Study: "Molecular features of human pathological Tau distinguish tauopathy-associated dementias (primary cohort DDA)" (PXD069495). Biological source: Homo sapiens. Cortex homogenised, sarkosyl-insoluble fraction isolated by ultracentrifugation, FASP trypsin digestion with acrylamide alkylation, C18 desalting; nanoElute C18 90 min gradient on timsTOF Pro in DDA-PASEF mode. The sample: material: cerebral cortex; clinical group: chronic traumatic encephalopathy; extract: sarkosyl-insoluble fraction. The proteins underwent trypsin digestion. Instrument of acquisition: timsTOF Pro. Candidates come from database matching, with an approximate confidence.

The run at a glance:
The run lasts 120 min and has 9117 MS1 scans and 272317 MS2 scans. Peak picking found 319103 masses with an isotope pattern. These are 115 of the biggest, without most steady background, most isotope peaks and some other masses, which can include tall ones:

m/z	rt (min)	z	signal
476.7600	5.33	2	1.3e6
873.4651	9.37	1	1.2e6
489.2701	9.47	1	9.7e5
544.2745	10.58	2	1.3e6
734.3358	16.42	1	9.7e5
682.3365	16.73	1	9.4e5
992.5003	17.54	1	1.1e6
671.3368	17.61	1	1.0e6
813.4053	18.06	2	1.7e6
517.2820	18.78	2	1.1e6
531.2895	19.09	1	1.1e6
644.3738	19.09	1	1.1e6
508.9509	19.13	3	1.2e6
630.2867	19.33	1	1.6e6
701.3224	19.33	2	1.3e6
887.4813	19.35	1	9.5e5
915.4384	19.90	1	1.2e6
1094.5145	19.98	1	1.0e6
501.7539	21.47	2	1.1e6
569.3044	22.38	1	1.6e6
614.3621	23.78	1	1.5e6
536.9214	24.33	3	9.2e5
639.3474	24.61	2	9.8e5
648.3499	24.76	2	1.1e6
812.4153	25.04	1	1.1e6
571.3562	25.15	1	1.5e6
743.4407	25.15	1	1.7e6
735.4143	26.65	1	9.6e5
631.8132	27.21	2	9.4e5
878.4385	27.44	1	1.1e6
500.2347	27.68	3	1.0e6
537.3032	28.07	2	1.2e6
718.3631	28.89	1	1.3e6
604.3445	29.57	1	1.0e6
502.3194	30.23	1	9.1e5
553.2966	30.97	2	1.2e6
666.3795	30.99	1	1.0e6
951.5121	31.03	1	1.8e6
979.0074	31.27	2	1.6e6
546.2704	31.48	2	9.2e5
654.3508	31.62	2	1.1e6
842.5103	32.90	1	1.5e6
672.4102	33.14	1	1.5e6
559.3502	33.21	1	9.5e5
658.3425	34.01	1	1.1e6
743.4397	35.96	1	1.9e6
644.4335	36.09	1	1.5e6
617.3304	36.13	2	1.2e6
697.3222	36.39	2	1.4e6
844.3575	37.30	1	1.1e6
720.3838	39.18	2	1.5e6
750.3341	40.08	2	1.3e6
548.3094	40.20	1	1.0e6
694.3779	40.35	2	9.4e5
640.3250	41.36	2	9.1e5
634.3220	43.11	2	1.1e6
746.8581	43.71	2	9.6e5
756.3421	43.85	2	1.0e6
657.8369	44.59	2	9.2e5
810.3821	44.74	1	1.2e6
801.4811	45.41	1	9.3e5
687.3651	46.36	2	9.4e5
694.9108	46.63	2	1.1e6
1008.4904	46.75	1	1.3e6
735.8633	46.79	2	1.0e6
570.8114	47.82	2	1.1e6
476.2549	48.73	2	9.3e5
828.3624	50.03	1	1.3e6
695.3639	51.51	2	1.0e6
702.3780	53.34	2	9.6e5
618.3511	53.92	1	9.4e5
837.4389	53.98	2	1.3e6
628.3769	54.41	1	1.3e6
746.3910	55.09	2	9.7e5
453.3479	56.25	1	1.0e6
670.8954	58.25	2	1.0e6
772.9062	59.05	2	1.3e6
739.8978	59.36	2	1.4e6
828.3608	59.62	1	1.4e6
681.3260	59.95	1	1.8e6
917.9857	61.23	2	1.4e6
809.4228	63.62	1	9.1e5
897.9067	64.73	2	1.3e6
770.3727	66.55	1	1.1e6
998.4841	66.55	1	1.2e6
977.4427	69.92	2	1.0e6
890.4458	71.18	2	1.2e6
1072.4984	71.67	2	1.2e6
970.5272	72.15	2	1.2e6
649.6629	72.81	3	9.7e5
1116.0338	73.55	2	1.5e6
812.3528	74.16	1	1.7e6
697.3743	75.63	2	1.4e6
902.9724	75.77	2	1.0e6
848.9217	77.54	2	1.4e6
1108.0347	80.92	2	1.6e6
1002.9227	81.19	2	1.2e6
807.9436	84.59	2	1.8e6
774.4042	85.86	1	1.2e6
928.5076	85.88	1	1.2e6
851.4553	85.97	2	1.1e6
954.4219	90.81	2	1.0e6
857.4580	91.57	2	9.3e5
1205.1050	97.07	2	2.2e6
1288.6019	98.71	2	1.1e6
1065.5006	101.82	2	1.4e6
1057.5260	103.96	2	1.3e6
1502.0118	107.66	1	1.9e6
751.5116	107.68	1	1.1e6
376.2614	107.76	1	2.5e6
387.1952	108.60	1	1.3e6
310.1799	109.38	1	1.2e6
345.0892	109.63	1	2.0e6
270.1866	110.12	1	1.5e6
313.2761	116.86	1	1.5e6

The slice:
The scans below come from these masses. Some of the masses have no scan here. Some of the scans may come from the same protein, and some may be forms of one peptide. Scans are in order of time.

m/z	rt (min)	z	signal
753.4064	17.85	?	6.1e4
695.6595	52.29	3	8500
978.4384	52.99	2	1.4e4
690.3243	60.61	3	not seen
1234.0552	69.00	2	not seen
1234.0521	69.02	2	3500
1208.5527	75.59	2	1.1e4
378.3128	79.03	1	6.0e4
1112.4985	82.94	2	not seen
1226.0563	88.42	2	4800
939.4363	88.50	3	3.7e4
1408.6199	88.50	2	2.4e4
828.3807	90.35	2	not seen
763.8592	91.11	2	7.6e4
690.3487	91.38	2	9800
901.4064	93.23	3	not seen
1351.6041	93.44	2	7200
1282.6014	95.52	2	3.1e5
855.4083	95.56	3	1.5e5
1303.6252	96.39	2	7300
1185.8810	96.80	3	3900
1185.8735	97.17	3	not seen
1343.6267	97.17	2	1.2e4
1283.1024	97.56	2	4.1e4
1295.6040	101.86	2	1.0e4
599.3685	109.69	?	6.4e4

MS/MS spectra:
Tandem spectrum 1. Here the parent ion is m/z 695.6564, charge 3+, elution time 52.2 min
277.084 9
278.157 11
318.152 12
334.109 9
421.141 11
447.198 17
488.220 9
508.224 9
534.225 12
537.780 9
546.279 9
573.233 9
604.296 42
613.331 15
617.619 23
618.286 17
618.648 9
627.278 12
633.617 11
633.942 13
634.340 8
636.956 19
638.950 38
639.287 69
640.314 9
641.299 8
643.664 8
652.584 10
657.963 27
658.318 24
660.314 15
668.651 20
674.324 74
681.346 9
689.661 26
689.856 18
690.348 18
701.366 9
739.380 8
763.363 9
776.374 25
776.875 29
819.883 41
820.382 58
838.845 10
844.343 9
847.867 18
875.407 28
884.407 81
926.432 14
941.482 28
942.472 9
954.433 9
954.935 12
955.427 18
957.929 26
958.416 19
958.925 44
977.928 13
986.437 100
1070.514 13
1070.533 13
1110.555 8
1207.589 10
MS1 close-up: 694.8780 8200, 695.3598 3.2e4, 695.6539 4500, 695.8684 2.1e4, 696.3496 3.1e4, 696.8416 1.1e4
Suggested sequence: LGM(ox)ESC(pam)GIHETTFNSIMK
Conf.: very strong, 99%
From: Actin, cytoplasmic 2 (ACTG1, P63261) (or a close relative)
Matched peaks: y2 278.157; b3 318.152; int. GM(ox)E 334.109; int. GM(ox)ES 421.141; b4 447.198; b9^2+ 508.224; b5 534.225; y10^2+ 604.296; y17^3+ 657.963; precursor-CH4SO^3+ 674.324; precursor-H2O^3+ 689.661; y6 739.380; y13^2+ 776.374; y13^2+ isotope 776.875; y14^2+ 819.883; y14^2+ isotope 820.382; b15-H2O^2+ 838.845; b15^2+ 847.867; y15-H2O^2+ 875.407; y15^2+ 884.407; y8 941.482; y16^2+ 957.929; y17-NH3^2+ 977.928; y17^2+ 986.437; y9 1070.514; y10 1207.589

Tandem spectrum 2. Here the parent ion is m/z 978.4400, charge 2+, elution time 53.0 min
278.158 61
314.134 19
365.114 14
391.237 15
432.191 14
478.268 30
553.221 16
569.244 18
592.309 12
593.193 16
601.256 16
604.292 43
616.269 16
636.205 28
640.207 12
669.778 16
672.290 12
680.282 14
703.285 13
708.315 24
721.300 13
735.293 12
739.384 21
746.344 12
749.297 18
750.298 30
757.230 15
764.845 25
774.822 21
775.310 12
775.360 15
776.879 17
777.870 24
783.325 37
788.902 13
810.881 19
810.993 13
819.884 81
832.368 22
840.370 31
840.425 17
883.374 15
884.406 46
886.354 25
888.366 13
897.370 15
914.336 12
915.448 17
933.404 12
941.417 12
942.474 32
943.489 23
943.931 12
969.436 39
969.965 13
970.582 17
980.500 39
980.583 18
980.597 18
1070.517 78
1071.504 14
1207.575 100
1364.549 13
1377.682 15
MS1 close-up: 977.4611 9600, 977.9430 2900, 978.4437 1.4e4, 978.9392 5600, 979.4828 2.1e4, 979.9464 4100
Against scan 1, this peptide measures about 129.08 Da lighter. The peaks in common include that scan's y2, y6, y9, y10, y10^2+, y14^2+ and y15^2+. Shifted by that mass, divided by the ion's charge: that scan's b15^2+ to 783.325 (b14^2+ here).
Suggested sequence: GMESC(pam)GIHETTFNSIMK
Conf.: very strong, 99%
From: Actin, cytoplasmic 2 (ACTG1, P63261) (or a close relative)
Matched peaks: y2 278.158; y3 391.237; int. SC(pam)GI 432.191; y4 478.268; y5 592.309; y10^2+ 604.292; b6 636.205; a7 721.300; y6 739.384; b7 749.297; b14^2+ 783.325; y14-H2O^2+ 810.881; y14^2+ 819.884; y7 840.425; y15^2+ 884.406; b8 886.354; y16-NH3^2+ 941.417; precursor-H2O^2+ 969.436; y9 1070.517; y10 1207.575; b12 1364.549; y12 1377.682

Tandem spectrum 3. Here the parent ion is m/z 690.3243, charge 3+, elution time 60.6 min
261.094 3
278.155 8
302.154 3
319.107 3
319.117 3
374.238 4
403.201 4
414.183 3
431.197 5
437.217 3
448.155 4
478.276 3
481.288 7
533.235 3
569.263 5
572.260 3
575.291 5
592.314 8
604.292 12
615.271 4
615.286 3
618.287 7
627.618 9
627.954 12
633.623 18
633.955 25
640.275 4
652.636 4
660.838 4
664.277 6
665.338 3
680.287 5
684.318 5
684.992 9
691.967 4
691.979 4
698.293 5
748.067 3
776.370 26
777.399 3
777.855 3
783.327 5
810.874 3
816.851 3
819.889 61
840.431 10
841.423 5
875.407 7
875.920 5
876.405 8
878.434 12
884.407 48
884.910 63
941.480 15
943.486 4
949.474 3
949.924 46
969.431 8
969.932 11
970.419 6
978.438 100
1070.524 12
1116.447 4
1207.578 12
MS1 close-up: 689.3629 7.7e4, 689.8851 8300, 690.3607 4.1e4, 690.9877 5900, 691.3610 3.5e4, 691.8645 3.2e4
Against scan 1, the neutral mass is about 16.00 Da lighter. Shared peaks include scan 1's y2, y8, y9, y10, y10^2+, y13^2+, y14^2+ and y15^2+. Shifted by that mass, divided by the ion's charge: scan 1's b3 to 302.154, b4 to 431.197, y16^2+ to 949.924, y17^2+ to 978.438.
Suggested sequence: LGMESC(pam)GIHETTFNSIMK
Conf.: very strong, 99%
From: Actin, cytoplasmic 2 (ACTG1, P63261) (or a close relative)
Matched peaks: y2 278.155; b3 302.154; int. SC(pam)G 319.107; a4 403.201; b4 431.197; int. GIHE 437.217; int. ESC(pam)G 448.155; y4 478.276; y5-NH3 575.291; y5 592.314; y10^2+ 604.292; b11^2+ 615.271; y16^3+ 633.623; y16^3+ isotope 633.955; y11^2+ 660.838; precursor-H2O^3+ 684.318; y13^2+ 776.370; y14-H2O^2+ 810.874; y14^2+ 819.889; y7 840.431; y15-H2O^2+ 875.407; y15^2+ 884.407; y15^2+ isotope 884.910; y8 941.480; y16^2+ 949.924; y17-H2O^2+ 969.431; y17-NH3^2+ 969.932; y17^2+ 978.438; y9 1070.524; y10 1207.578

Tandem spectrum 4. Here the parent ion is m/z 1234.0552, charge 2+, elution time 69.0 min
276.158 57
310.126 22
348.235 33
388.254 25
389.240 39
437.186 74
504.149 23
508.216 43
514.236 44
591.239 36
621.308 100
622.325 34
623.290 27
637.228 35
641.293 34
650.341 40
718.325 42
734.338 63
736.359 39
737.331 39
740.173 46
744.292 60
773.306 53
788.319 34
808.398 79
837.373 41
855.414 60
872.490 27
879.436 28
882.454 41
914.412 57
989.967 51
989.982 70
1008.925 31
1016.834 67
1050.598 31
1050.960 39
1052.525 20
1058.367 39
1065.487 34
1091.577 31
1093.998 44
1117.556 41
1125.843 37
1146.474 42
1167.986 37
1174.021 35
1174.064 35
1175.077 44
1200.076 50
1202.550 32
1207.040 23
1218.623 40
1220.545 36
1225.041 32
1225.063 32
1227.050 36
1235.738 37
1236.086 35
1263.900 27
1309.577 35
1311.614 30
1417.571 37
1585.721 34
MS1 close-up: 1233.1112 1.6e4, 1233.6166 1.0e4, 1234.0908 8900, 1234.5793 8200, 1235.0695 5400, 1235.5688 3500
Suggested sequence: C(pam)YVALDFEQEM(ox)ATAASSSSLEK
Conf.: strong, 85%
From: Actin, cytoplasmic 2 (ACTG1, P63261) (or a close relative)
Matched peaks: y2 276.158; a2 310.126; y3 389.240; b3 437.186; b4 508.216; b5 621.308; y6 650.341; b6-H2O 718.325; y8 808.398; y9 879.436; y20^2+ 1065.487; precursor-H2O^2+ 1225.041; y13-H2O 1309.577

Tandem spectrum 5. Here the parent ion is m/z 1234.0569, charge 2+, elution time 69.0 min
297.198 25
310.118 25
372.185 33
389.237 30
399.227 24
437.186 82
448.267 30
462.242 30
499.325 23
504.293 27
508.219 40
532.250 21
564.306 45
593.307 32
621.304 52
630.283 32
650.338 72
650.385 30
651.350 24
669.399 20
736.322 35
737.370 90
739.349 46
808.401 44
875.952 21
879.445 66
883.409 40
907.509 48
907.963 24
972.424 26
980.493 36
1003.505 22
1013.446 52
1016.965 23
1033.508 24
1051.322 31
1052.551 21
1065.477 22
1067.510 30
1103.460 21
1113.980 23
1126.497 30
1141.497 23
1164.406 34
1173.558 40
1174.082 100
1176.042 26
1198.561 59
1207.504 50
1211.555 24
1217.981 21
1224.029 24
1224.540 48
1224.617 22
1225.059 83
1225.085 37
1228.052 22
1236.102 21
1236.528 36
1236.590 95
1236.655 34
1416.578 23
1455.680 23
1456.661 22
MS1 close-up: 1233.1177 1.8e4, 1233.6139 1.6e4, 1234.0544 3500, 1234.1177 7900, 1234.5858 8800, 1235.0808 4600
The same precursor as scan 4 and at about the same time. The peaks in common include that scan's b3, b4, b5, y3, y6, y8 and y9.
Suggested sequence: C(pam)YVALDFEQEM(ox)ATAASSSSLEK
Conf.: very strong, 99%
From: Actin, cytoplasmic 2 (ACTG1, P63261) (or a close relative)
Matched peaks: a2 310.118; y3 389.237; int. VALD 399.227; b3 437.186; b4 508.219; a5 593.307; b5 621.304; y6 650.338; b6 736.322; y7 737.370; y8 808.401; y9 879.445; b7 883.409; y10 980.493; y11-H2O 1033.508; y12 1198.561; precursor-H2O^2+ 1225.059; b11 1416.578; y14 1455.680

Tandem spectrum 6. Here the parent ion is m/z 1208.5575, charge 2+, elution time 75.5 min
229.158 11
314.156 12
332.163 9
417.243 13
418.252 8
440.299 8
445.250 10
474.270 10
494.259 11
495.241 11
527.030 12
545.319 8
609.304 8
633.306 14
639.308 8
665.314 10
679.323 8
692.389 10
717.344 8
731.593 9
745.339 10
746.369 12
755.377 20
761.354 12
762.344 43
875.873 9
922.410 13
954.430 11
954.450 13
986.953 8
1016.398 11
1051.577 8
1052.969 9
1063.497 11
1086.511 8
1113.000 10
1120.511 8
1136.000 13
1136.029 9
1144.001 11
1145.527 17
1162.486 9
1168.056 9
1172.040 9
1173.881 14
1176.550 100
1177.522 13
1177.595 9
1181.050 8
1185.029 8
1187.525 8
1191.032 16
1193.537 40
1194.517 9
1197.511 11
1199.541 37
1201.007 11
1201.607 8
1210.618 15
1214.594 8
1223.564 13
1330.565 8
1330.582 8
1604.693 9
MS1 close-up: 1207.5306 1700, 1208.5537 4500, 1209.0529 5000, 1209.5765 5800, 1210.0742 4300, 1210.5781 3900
Suggested sequence: PSFLGMESC(pam)GIHETTFNSIM(ox)K
Conf.: strong, 90%
From: Actin, cytoplasmic 2 (ACTG1, P63261) (or a close relative)
Matched peaks: b3-H2O 314.156; b3 332.163; b4 445.250; y4 494.259; b6 633.306; y6 755.377; b7 762.344; b19-H2O^2+ 1052.969; y9 1086.511; precursor-CH4SO^2+ 1176.550; b11 1193.537; precursor-H2O^2+ 1199.541; y10 1223.564; b12 1330.582

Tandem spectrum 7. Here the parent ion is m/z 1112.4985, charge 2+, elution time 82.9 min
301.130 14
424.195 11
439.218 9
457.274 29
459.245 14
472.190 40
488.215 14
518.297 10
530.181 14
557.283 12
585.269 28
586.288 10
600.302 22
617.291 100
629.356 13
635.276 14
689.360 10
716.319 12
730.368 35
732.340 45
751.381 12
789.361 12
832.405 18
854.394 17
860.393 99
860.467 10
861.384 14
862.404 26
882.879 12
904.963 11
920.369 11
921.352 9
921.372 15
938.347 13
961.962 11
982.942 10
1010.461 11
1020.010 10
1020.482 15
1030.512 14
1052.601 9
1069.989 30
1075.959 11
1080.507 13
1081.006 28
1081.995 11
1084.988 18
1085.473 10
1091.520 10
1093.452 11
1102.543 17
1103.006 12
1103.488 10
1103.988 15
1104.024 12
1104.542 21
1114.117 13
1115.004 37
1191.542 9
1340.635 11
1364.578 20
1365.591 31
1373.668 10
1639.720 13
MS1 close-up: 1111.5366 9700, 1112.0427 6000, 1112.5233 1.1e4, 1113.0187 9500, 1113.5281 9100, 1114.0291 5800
Suggested sequence: C(pam)PEALFQPSFLGM(ox)ESC(pam)GIH
Conf.: weak, 60%
From: Actin, cytoplasmic 2 (ACTG1, P63261) (or a close relative), if the peptide is right
Matched peaks: b4 472.190; b5 585.269; b6 732.340; a7 832.405; b7 860.393; y8 920.369; precursor-H2O^2+ 1103.488; precursor-NH3^2+ 1103.988; b10 1191.542; y12 1364.578; y12 isotope 1365.591; y14 1639.720

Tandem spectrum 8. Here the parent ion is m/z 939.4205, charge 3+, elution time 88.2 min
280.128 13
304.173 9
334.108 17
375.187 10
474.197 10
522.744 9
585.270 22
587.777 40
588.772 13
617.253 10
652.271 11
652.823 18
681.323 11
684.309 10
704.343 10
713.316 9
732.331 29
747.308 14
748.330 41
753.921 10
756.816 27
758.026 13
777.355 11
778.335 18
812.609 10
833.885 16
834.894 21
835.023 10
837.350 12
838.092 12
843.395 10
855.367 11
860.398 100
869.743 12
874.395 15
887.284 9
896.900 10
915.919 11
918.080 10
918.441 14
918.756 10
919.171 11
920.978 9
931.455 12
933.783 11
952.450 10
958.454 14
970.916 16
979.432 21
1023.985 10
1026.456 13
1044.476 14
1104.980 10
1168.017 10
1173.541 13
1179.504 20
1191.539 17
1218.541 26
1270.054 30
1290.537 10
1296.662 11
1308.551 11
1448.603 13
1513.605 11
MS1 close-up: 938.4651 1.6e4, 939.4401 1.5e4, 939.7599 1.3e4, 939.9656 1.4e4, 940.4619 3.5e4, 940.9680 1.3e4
Suggested sequence: C(pam)PEALFQPSFLGM(ox)ESC(pam)GIHETTFN
Conf.: very strong, 98%
From: Actin, cytoplasmic 2 (ACTG1, P63261) (or a close relative)
Matched peaks: y2 280.128; int. GM(ox)E 334.108; b5 585.270; a6 704.343; b6 732.331; y6 748.330; y13^2+ 756.816; y7-H2O 843.395; b7 860.398; precursor-CH4SO^3+ 918.080; y8 918.441; b9-H2O 1026.456; b9 1044.476; b20^2+ 1168.017; b10-H2O 1173.541; y10 1179.504; b10 1191.539; b21^2+ 1218.541; y11-H2O 1290.537; y11 1308.551; y13-CH4SO 1448.603

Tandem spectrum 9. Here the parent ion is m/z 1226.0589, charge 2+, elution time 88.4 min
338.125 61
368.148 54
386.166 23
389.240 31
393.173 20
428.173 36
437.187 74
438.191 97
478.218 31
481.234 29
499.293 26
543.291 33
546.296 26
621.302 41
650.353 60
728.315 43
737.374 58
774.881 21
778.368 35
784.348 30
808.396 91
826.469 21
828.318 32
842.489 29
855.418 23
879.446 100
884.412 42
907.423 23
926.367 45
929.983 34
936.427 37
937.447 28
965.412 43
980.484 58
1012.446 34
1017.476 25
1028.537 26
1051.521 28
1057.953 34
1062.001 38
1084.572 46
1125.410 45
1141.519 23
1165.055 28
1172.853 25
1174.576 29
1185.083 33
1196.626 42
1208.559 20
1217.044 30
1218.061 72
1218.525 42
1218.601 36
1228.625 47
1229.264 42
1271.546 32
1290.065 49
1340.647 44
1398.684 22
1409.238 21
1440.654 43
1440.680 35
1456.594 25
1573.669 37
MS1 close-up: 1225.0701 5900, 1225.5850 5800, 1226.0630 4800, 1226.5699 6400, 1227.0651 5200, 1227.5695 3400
Compared with scan 4, this peptide measures about 15.99 Da lighter. Recurring here: that scan's b3, b5, y3, y8 and y9.
Suggested sequence: C(pam)YVALDFEQEMATAASSSSLEK
Conf.: strong, 90%
From: Actin, cytoplasmic 2 (ACTG1, P63261) (or a close relative)
Matched peaks: y3 389.240; b3 437.187; b5 621.302; y7 737.374; y8 808.396; y9 879.446; y10 980.484; b8 1012.446; y11 1051.521; precursor-H2O^2+ 1217.044

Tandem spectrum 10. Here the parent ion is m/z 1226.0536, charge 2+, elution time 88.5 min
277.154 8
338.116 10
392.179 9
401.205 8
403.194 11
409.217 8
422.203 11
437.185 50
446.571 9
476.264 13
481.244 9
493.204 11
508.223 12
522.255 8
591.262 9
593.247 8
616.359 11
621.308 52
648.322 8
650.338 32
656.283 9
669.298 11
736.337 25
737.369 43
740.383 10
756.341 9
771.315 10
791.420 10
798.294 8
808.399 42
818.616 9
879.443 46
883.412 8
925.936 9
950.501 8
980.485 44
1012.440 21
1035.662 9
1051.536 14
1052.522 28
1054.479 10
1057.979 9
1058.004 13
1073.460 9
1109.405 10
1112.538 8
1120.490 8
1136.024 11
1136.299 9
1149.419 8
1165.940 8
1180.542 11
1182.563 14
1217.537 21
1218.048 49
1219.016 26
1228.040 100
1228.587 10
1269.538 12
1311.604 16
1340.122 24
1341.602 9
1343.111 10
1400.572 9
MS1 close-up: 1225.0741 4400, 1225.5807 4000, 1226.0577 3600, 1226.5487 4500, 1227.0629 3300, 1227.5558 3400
Same precursor as scan 9 and at about the same time. Shared peaks include that scan's b3, b5, b8, y7, y8, y9, y10 and y11.
Suggested sequence: C(pam)YVALDFEQEMATAASSSSLEK
Conf.: very strong, 99%
From: Actin, cytoplasmic 2 (ACTG1, P63261) (or a close relative)
Matched peaks: b2 338.116; b3 437.185; y4 476.264; b4 508.223; b5 621.308; y6 650.338; b6 736.337; y7 737.369; y8 808.399; y9 879.443; b7 883.412; y10 980.485; b8 1012.440; y11 1051.536; y12 1182.563; precursor-NH3^2+ 1217.537; precursor-NH3^2+ isotope 1218.048; b10 1269.538; y13 1311.604; b11 1400.572

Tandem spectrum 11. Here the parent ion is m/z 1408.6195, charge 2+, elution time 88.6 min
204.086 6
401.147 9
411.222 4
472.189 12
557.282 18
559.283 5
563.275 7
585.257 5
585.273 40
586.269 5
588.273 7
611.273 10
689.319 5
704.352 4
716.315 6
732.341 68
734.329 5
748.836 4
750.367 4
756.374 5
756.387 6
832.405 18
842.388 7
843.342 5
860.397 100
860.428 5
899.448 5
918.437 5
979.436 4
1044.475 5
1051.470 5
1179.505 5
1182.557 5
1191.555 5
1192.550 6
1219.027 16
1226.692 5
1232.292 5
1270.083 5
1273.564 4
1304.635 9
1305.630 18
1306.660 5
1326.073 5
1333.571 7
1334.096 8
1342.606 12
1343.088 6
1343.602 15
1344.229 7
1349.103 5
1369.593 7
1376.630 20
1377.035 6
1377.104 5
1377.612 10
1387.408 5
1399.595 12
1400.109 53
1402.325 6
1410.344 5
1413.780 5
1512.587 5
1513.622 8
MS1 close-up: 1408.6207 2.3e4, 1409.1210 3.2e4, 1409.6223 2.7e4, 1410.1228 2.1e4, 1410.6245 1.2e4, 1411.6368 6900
The same neutral mass as scan 8, in a different charge state and at about the same time. Shared peaks include that scan's b5, b6, b7, b9, b10, y8 and y10.
Suggested sequence: C(pam)PEALFQPSFLGM(ox)ESC(pam)GIHETTFN
Conf.: very strong, 99%
From: Actin, cytoplasmic 2 (ACTG1, P63261) (or a close relative)
Matched peaks: b3 401.147; b4 472.189; b5 585.273; y5 611.273; b6 732.341; a7 832.405; b7-H2O 842.388; b7 860.397; y8 918.437; b9 1044.475; y10 1179.505; b10 1191.555; b10 isotope 1192.550; b11 1304.635; b23-H2O^2+ 1333.571; b23-NH3^2+ 1334.096; b23^2+ 1342.606; precursor-CH4SO^2+ 1376.630; precursor-H2O^2+ 1399.595; precursor-NH3^2+ 1400.109; y13 1512.587

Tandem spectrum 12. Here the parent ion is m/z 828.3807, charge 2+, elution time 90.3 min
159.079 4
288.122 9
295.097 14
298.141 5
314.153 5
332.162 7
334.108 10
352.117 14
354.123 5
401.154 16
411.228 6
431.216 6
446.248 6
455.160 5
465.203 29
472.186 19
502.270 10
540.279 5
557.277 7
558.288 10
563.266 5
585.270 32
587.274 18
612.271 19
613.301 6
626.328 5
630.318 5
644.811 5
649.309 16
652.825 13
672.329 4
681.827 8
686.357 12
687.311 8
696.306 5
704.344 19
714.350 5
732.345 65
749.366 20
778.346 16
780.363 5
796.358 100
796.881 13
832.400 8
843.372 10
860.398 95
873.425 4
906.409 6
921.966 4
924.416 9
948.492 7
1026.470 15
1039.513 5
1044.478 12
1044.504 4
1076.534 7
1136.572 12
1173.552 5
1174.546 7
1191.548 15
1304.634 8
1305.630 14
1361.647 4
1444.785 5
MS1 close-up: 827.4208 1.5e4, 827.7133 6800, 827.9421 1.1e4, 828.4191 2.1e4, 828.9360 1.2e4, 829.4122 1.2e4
Compared with scan 11, this peptide measures about 1160.48 Da lighter. Recurring here: scan 11's b3, b4, b5, b6, b7, b9, b10 and b11. Shifted by that mass: that scan's y13 to 352.117 (y3 here).
Suggested sequence: C(pam)PEALFQPSFLGM(ox)E
Conf.: very strong, 99%
From: Actin, cytoplasmic 2 (ACTG1, P63261) (or a close relative)
Matched peaks: y2 295.097; int. PEA 298.141; int. PSF 332.162; y3-H2O 334.108; y3 352.117; b3 401.154; y4 465.203; b4 472.186; int. PSFLG 502.270; a5 557.277; b5 585.270; y5 612.271; a6 704.344; b6 732.345; y7-H2O 778.346; y7 796.358; a7 832.400; b7-NH3 843.372; b7 860.398; y8-H2O 906.409; y8 924.416; b9-H2O 1026.470; b9 1044.478; b10-H2O 1173.552; b10-H2O isotope 1174.546; b10 1191.548; b11 1304.634; b12 1361.647

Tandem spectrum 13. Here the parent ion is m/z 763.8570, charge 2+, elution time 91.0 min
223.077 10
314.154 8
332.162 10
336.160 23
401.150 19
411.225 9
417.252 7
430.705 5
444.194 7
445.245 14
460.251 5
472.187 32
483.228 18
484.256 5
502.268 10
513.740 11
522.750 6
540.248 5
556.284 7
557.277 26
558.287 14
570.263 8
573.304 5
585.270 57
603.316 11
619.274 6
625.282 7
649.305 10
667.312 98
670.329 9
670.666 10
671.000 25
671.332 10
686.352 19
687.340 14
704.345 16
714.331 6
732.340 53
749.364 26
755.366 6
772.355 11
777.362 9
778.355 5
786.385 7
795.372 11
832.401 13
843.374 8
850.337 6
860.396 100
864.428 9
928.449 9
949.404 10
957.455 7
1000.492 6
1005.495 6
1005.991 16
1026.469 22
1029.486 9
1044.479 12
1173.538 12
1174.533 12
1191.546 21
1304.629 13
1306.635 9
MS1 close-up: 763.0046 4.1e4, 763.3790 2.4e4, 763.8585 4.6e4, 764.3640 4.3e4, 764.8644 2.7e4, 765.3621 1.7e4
Compared with scan 12, the neutral mass is about 129.05 Da lighter. The peaks in common include scan 12's b3, b4, b5, b6, b7, b9, b10 and b11. Moved by the same mass: that scan's y4 to 336.160 (y3 here), y5 to 483.228 (y4 here), y7 to 667.312 (y6 here), y8 to 795.372 (y7 here).
Suggested sequence: C(pam)PEALFQPSFLGM(ox)
Conf.: very strong, 98%
From: Actin, cytoplasmic 2 (ACTG1, P63261) (or a close relative)
Matched peaks: y2 223.077; int. PSF 332.162; y3 336.160; b3 401.150; int. PEAL 411.225; a4 444.194; int. PSFL 445.245; b4 472.187; y4 483.228; int. PSFLG 502.268; a5 557.277; y5 570.263; b5 585.270; y6-CH4SO 603.316; y6-H2O 649.305; y6 667.312; int. PEALFQ 686.352; a6 704.345; b6-H2O 714.331; b6 732.340; y7-H2O 777.362; y7-NH3 778.355; y7 795.372; a7 832.401; b7-NH3 843.374; b7 860.396; b8 957.455; b9-H2O 1026.469; b9 1044.479; b10-H2O 1173.538; b10-NH3 1174.533; b10 1191.546; b11 1304.629

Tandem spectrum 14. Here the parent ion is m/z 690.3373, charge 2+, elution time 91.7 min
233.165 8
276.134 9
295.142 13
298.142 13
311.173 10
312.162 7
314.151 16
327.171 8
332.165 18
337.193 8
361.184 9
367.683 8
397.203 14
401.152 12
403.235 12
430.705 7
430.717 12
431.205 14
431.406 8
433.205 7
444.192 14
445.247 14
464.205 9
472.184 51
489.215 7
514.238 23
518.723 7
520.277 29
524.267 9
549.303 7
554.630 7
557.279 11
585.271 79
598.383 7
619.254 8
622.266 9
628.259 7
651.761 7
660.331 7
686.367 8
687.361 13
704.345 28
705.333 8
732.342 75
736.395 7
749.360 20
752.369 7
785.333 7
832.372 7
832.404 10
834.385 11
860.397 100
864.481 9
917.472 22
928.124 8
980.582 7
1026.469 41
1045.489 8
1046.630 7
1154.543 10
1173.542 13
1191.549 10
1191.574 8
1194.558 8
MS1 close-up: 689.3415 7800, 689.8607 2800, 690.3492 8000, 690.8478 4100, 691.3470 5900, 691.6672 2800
Suggested sequence: C(pam)PEAIFQPSFLG
Conf.: weak, 50%
Runners-up: C(pam)PEALFQPSFLG, weak, 50%
From: Actin, cytoplasmic 2 (ACTG1, P63261) (or a close relative)
Matched peaks (first sequence): int. FQ 276.134; int. PEA 298.142; b3 401.152; a4 444.192; int. PSFL 445.247; b4 472.184; y5 520.277; a5 557.279; b5 585.271; a6 704.345; b6 732.342; a7 832.404; b7 860.397; b9-H2O 1026.469; b10-H2O 1173.542; b10 1191.549

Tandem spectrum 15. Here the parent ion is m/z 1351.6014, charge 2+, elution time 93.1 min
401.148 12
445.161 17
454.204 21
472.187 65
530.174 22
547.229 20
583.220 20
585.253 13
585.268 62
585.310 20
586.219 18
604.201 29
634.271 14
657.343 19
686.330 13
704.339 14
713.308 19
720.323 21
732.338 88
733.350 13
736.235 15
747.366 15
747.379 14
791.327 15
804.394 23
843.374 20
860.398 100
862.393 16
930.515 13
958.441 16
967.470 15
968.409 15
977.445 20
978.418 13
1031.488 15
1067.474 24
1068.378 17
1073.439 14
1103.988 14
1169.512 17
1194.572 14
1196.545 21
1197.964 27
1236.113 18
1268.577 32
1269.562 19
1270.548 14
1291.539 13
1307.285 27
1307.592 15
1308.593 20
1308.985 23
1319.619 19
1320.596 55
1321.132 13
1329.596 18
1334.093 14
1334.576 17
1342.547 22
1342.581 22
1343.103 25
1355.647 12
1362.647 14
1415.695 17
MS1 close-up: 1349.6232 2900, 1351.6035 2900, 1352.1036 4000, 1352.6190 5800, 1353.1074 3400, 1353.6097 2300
Against scan 11, the neutral mass is about 114.04 Da lighter. Shared peaks include that scan's b3, b4, b5, b6 and b7. Moved by the same mass: scan 11's y8 to 804.394 (y7 here).
Suggested sequence: C(pam)PEALFQPSFLGM(ox)ESC(pam)GIHETTF
Conf.: strong, 85%
Runners-up: C(pam)PEALFQP(ox)SFLGMESC(pam)GIHETTF, very weak, 5%
From: Actin, cytoplasmic 2 (ACTG1, P63261) (or a close relative)
Matched peaks (first sequence): b3 401.148; b4 472.187; b5 585.268; y5 634.271; a6 704.339; b6 732.338; y6 747.366; y7 804.394; b7-NH3 843.374; b7 860.398; y8 978.418; precursor-H2O^2+ 1342.581; precursor-NH3^2+ 1343.103

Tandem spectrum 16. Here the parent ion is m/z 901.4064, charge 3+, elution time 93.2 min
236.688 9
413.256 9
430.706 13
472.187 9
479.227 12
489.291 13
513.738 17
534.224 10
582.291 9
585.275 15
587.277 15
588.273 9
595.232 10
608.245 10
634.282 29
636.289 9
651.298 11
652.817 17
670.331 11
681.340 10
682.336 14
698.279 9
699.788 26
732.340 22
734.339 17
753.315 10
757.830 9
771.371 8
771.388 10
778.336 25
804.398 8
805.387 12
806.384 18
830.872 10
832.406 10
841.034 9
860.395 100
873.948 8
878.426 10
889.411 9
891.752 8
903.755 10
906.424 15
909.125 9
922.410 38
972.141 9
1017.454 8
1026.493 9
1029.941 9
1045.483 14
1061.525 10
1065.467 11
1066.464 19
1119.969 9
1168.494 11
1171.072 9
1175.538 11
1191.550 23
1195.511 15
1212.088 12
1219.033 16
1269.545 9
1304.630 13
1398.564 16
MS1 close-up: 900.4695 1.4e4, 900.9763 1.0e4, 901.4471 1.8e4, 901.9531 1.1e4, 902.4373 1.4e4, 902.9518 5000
Same neutral mass as scan 15, in a different charge state and at about the same time. Recurring here: that scan's b4, b5, b6, b7, y5 and y7.
Suggested sequence: C(pam)PEALFQPSFLGM(ox)ESC(pam)GIHETTF
Conf.: strong, 90%
From: Actin, cytoplasmic 2 (ACTG1, P63261) (or a close relative)
Matched peaks: b4 472.187; b5 585.275; y5 634.282; y12^2+ 699.788; b6 732.340; y7 804.398; a7 832.406; b7 860.395; y9 1065.467; b10 1191.550; b11 1304.630; y12 1398.564

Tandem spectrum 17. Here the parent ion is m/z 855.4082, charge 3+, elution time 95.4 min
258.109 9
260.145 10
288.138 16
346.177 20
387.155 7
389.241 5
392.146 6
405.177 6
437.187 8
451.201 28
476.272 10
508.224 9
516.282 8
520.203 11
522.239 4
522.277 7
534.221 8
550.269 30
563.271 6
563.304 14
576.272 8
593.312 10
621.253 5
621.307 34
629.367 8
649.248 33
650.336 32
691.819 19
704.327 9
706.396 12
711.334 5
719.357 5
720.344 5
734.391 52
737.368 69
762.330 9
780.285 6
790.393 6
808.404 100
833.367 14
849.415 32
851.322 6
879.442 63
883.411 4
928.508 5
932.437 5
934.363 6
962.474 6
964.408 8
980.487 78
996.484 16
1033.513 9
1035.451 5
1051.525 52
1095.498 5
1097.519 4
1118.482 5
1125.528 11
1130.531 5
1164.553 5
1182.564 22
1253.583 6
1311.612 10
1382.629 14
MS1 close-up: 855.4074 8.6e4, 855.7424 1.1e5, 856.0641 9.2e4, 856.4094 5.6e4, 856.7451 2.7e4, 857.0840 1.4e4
Compared with scan 9, the neutral mass is about 113.10 Da heavier. The peaks in common include that scan's y3, y7, y8, y9, y10 and y11. Moved by the same mass: scan 9's b5 to 734.391 (b6 here), b8 to 1125.528 (b9 here).
Suggested sequence: LC(pam)YVALDFEQEMATAASSSSLEK
Conf.: very strong, 99%
From: Actin, cytoplasmic 2 (ACTG1, P63261) (or a close relative)
Matched peaks: int. EQ 258.109; a2 260.145; b2 288.138; y3 389.241; int. DFE 392.146; int. FEQ 405.177; int. C(pam)YV 437.187; b3 451.201; y4 476.272; int. C(pam)YVA 508.224; int. DFEQ 520.203; a4 522.277; int. FEQE 534.221; b4 550.269; y5 563.304; a5 593.312; b5 621.307; y6 650.336; a6 706.396; y14-H2O^2+ 711.334; y7-H2O 719.357; y14^2+ 720.344; b6 734.391; y7 737.368; y8-H2O 790.393; y8 808.404; b7 849.415; y9 879.442; y10-H2O 962.474; y10 980.487; b8 996.484; y11-H2O 1033.513; y11 1051.525; b9 1125.528; y21-NH3^2+ 1130.531; y12-H2O 1164.553; y12 1182.564; b10 1253.583; y13 1311.612; b11 1382.629

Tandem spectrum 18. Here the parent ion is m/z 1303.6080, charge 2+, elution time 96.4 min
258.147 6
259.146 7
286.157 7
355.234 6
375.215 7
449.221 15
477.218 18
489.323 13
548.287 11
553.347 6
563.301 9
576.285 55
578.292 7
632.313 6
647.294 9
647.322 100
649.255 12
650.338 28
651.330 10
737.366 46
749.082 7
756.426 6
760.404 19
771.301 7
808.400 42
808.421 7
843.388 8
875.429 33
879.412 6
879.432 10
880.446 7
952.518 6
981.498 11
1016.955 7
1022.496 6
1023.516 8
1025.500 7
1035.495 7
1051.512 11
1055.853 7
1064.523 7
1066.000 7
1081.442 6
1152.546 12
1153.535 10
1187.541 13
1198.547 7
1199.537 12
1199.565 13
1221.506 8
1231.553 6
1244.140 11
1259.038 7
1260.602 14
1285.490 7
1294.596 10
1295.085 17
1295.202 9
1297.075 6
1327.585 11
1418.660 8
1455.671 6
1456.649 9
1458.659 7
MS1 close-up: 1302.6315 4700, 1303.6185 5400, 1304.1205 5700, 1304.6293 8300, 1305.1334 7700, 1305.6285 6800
Compared with scan 17, this peptide measures about 42.00 Da heavier. Recurring here: scan 17's y5, y6, y7, y8, y9 and y11.
Suggested sequence: (+26)-LC(pam)YVALDFEQEM(ox)ATAASSSSLEK
Conf.: strong, 90%
From: Actin, cytoplasmic 2 (ACTG1, P63261) (or a close relative)
Matched peaks: y2-H2O 258.147; a2 286.157; a3 449.221; b3 477.218; a4 548.287; y5 563.301; b4 576.285; y6-H2O 632.313; b5 647.322; y6 650.338; y7 737.366; b6 760.404; y8 808.400; b7 875.429; y9 879.432; b8 1022.496; y11 1051.512; y12 1198.547; precursor-H2O^2+ 1294.596; precursor-NH3^2+ 1295.085; y13 1327.585; y14 1455.671

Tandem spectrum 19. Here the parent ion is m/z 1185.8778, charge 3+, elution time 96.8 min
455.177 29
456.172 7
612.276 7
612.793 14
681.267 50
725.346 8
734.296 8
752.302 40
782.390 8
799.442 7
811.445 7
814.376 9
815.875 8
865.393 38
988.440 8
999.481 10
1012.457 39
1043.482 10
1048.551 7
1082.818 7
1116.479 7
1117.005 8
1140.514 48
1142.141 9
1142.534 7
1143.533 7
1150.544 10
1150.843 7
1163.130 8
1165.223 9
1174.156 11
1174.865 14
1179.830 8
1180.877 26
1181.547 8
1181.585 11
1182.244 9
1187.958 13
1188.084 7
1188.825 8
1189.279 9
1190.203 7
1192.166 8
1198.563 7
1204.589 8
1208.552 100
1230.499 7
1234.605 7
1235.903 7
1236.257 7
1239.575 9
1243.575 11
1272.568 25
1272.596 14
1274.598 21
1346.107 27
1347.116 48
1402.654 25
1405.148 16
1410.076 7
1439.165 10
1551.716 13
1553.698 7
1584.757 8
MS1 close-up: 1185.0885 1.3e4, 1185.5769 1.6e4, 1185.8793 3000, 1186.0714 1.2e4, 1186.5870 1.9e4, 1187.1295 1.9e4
Suggested sequence: FRC(triox)PEALFQPSFLGM(ox)ESC(pam)GIHETTFNSIMK
Conf.: very weak, 35%
From: Actin, cytoplasmic 2 (ACTG1, P63261) (or a close relative), if the peptide is right
Matched peaks: b3 455.177; b5 681.267; b6-H2O 734.296; b6 752.302; b7 865.393; b8 1012.457; b9 1140.514; y21^2+ 1208.552; b21^2+ 1243.575; y22^2+ 1272.568; y23^2+ 1346.107; y24^2+ 1402.654; y13 1551.716; b13 1584.757

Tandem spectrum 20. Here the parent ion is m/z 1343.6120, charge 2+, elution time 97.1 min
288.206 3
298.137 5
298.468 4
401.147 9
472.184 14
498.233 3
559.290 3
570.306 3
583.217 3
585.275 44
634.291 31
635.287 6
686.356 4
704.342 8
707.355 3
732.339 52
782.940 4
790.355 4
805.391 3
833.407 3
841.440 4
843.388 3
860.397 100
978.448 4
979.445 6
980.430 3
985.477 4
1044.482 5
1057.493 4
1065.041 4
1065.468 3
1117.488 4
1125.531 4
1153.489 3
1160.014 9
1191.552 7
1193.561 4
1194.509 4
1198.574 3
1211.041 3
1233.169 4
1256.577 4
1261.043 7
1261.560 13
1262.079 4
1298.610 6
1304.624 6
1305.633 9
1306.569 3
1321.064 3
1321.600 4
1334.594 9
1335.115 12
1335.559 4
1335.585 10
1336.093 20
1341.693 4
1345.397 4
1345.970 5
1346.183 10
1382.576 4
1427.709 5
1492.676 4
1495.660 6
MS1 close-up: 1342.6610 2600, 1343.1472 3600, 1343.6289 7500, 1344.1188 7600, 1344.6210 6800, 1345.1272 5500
Against scan 15, the neutral mass is about 15.98 Da lighter. Shared peaks include that scan's b3, b4, b5, b6 and b7.
Suggested sequence: C(pam)PEALFQPSFLGMESC(pam)GIHETTF
Conf.: very strong, 99%
From: Actin, cytoplasmic 2 (ACTG1, P63261) (or a close relative)
Matched peaks: b3 401.147; b4 472.184; b5 585.275; y5 634.291; int. PEALFQ 686.356; a6 704.342; b6 732.339; b7 860.397; y8 978.448; b9 1044.482; y9 1065.468; b20^2+ 1160.014; b10 1191.552; y10 1194.509; y22^2+ 1256.577; b22^2+ 1261.043; b11 1304.624; precursor-H2O^2+ 1334.594; y12 1382.576; b13 1492.676; y13 1495.660

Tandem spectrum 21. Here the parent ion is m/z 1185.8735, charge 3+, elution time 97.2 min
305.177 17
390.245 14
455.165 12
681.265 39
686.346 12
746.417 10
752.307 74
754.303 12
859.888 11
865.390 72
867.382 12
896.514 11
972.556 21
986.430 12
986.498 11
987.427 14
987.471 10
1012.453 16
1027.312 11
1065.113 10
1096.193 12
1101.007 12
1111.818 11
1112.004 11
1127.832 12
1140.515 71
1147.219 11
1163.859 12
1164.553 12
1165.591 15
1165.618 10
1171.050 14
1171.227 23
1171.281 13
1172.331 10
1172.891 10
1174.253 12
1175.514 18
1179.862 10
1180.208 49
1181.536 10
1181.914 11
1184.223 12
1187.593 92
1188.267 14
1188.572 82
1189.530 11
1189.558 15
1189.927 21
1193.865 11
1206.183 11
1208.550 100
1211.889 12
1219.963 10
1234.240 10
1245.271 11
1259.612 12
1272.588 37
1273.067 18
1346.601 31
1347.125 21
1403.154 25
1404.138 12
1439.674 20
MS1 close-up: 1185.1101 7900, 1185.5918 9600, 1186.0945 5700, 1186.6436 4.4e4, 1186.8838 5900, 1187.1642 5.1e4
Suggested sequence: FRC(triox)PEALFQPSFLGM(ox)ESC(pam)GIHETTFNSIMK
Conf.: very weak, 25%
Runners-up: FRC(triox)PEALFQPSFLGMESC(pam)GIHETTFNSIM(ox)K, very weak, 15%
From: Actin, cytoplasmic 2 (ACTG1, P63261) (or a close relative), if the peptide is right
Matched peaks (first sequence): b3 455.165; b5 681.265; int. PEALFQ 686.346; b6 752.307; b7 865.390; y17^2+ 986.430; b8 1012.453; b9 1140.515; precursor-H2O^3+ 1179.862; precursor-NH3^3+ 1180.208; y10-H2O 1189.558; y21^2+ 1208.550; y22^2+ 1272.588

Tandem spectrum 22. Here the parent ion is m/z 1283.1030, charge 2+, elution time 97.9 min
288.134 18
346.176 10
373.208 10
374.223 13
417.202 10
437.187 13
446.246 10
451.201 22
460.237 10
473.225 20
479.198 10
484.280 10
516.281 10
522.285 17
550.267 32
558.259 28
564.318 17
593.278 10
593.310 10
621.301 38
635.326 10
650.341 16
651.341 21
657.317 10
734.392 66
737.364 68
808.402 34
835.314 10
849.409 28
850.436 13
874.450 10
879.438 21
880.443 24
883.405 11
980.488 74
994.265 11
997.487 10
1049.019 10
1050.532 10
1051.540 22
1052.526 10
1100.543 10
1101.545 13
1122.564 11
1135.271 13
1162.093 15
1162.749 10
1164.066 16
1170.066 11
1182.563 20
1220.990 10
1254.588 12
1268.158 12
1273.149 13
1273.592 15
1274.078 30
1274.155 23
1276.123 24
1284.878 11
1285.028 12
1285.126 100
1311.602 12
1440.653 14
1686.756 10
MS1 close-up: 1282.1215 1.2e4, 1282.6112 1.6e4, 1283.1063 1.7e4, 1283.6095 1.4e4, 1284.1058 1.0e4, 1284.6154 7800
Suggested sequence: LC(pam)YVALDFEQEMATAASSSSLEK via the M+1 peak
Conf.: weak, 50%
Runners-up: LC(pam)YVALDFEQ(deam)EMATAASSSSLEK, weak, 40%
From: Actin, cytoplasmic 2 (ACTG1, P63261) (or a close relative)
Matched peaks (first sequence): b2 288.134; b3 451.201; b4 550.267; a5 593.310; b5 621.301; y6 650.341; y6 isotope 651.341; b6 734.392; y7 737.364; y8 808.402; b7 849.409; y9 879.438; y9 isotope 880.443; y10 980.488; y11 1051.540; y12 1182.563; precursor-H2O^2+ 1273.592; precursor-NH3^2+ 1274.078; y13 1311.602

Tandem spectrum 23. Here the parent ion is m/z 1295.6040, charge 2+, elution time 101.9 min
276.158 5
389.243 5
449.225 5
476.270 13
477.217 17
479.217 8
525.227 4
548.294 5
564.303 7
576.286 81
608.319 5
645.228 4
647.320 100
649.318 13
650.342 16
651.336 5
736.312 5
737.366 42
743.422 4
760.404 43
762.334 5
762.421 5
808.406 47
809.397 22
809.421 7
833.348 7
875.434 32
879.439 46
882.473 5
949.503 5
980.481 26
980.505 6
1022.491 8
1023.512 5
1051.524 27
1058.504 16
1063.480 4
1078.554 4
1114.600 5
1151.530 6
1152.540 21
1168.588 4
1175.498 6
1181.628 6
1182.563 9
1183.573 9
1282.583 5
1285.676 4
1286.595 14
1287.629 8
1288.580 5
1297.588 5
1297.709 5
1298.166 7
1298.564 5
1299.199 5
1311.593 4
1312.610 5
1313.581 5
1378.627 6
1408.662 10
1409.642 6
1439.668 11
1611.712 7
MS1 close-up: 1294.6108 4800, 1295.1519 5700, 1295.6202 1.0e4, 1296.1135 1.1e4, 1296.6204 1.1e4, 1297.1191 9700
Compared with scan 18, this peptide measures about 16.01 Da lighter. The peaks in common include scan 18's b6, b7, b8, y6, y7, y8, y9 and y11. Moved by the same mass: scan 18's y12 to 1182.563, y13 to 1311.593, y14 to 1439.668.
Suggested sequence: (+26)-LC(pam)YVALDFEQEMATAASSSSLEK
Conf.: strong, 90%
From: Actin, cytoplasmic 2 (ACTG1, P63261) (or a close relative)
Matched peaks: y2 276.158; y3 389.243; a3 449.225; y4 476.270; b3 477.217; b4 576.286; b5 647.320; y6 650.342; y7 737.366; b6 760.404; y8 808.406; b7 875.434; y9 879.439; y10 980.481; b8 1022.491; y11 1051.524; b9 1151.530; y12 1182.563; y12 isotope 1183.573; precursor-H2O^2+ 1286.595; y13 1311.593; b11 1408.662; y14 1439.668

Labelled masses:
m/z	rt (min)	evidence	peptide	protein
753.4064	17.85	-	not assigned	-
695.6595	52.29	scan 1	LGM(ox)ESC(pam)GIHETTFNSIMK	ACTG1 (or a close relative)
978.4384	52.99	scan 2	GMESC(pam)GIHETTFNSIMK	ACTG1 (or a close relative)
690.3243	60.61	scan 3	LGMESC(pam)GIHETTFNSIMK	ACTG1 (or a close relative)
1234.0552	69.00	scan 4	C(pam)YVALDFEQEM(ox)ATAASSSSLEK	ACTG1 (or a close relative)
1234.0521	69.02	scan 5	C(pam)YVALDFEQEM(ox)ATAASSSSLEK	ACTG1 (or a close relative)
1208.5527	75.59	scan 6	PSFLGMESC(pam)GIHETTFNSIM(ox)K	ACTG1 (or a close relative)
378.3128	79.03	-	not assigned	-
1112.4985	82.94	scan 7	C(pam)PEALFQPSFLGM(ox)ESC(pam)GIH (uncertain)	ACTG1 (or a close relative), if the peptide is right
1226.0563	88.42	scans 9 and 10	C(pam)YVALDFEQEMATAASSSSLEK	ACTG1 (or a close relative)
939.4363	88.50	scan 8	C(pam)PEALFQPSFLGM(ox)ESC(pam)GIHETTFN	ACTG1 (or a close relative)
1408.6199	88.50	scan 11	C(pam)PEALFQPSFLGM(ox)ESC(pam)GIHETTFN	ACTG1 (or a close relative)
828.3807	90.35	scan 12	C(pam)PEALFQPSFLGM(ox)E	ACTG1 (or a close relative)
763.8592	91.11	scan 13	C(pam)PEALFQPSFLGM(ox)	ACTG1 (or a close relative)
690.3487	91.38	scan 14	C(pam)PEAIFQPSFLG (I or L uncertain)	ACTG1 (or a close relative)
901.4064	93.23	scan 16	C(pam)PEALFQPSFLGM(ox)ESC(pam)GIHETTF	ACTG1 (or a close relative)
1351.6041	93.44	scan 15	C(pam)PEALFQPSFLGM(ox)ESC(pam)GIHETTF (site uncertain)	ACTG1 (or a close relative)
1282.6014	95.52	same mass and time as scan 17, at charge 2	LC(pam)YVALDFEQEMATAASSSSLEK	ACTG1 (or a close relative)
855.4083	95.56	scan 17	LC(pam)YVALDFEQEMATAASSSSLEK	ACTG1 (or a close relative)
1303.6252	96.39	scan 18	(+26)-LC(pam)YVALDFEQEM(ox)ATAASSSSLEK	ACTG1 (or a close relative)
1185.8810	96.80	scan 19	FRC(triox)PEALFQPSFLGM(ox)ESC(pam)GIHETTFNSIMK (only a guess)	ACTG1 (or a close relative), if the peptide is right
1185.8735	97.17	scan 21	FRC(triox)PEALFQPSFLGM(ox)ESC(pam)GIHETTFNSIMK (only a guess)	ACTG1 (or a close relative), if the peptide is right
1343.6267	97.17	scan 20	C(pam)PEALFQPSFLGMESC(pam)GIHETTF	ACTG1 (or a close relative)
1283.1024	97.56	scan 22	LC(pam)YVALDFEQEMATAASSSSLEK via the M+1 peak (uncertain)	ACTG1 (or a close relative)
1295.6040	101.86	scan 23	(+26)-LC(pam)YVALDFEQEMATAASSSSLEK	ACTG1 (or a close relative)
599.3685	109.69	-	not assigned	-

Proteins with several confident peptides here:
- Scans 1, 2, 3, 4, 5, 6, 8, 9, 10, 11, 12, 13, 14, 15, 16, 17, 18, 20, 22 and 23: 10 peptides of Actin, cytoplasmic 2 (ACTG1, P63261). These scans cover residues 216-238 and 257-284 of its 375 residues. Each could also come from a close relative. Scans 7, 19 and 21 may belong here too.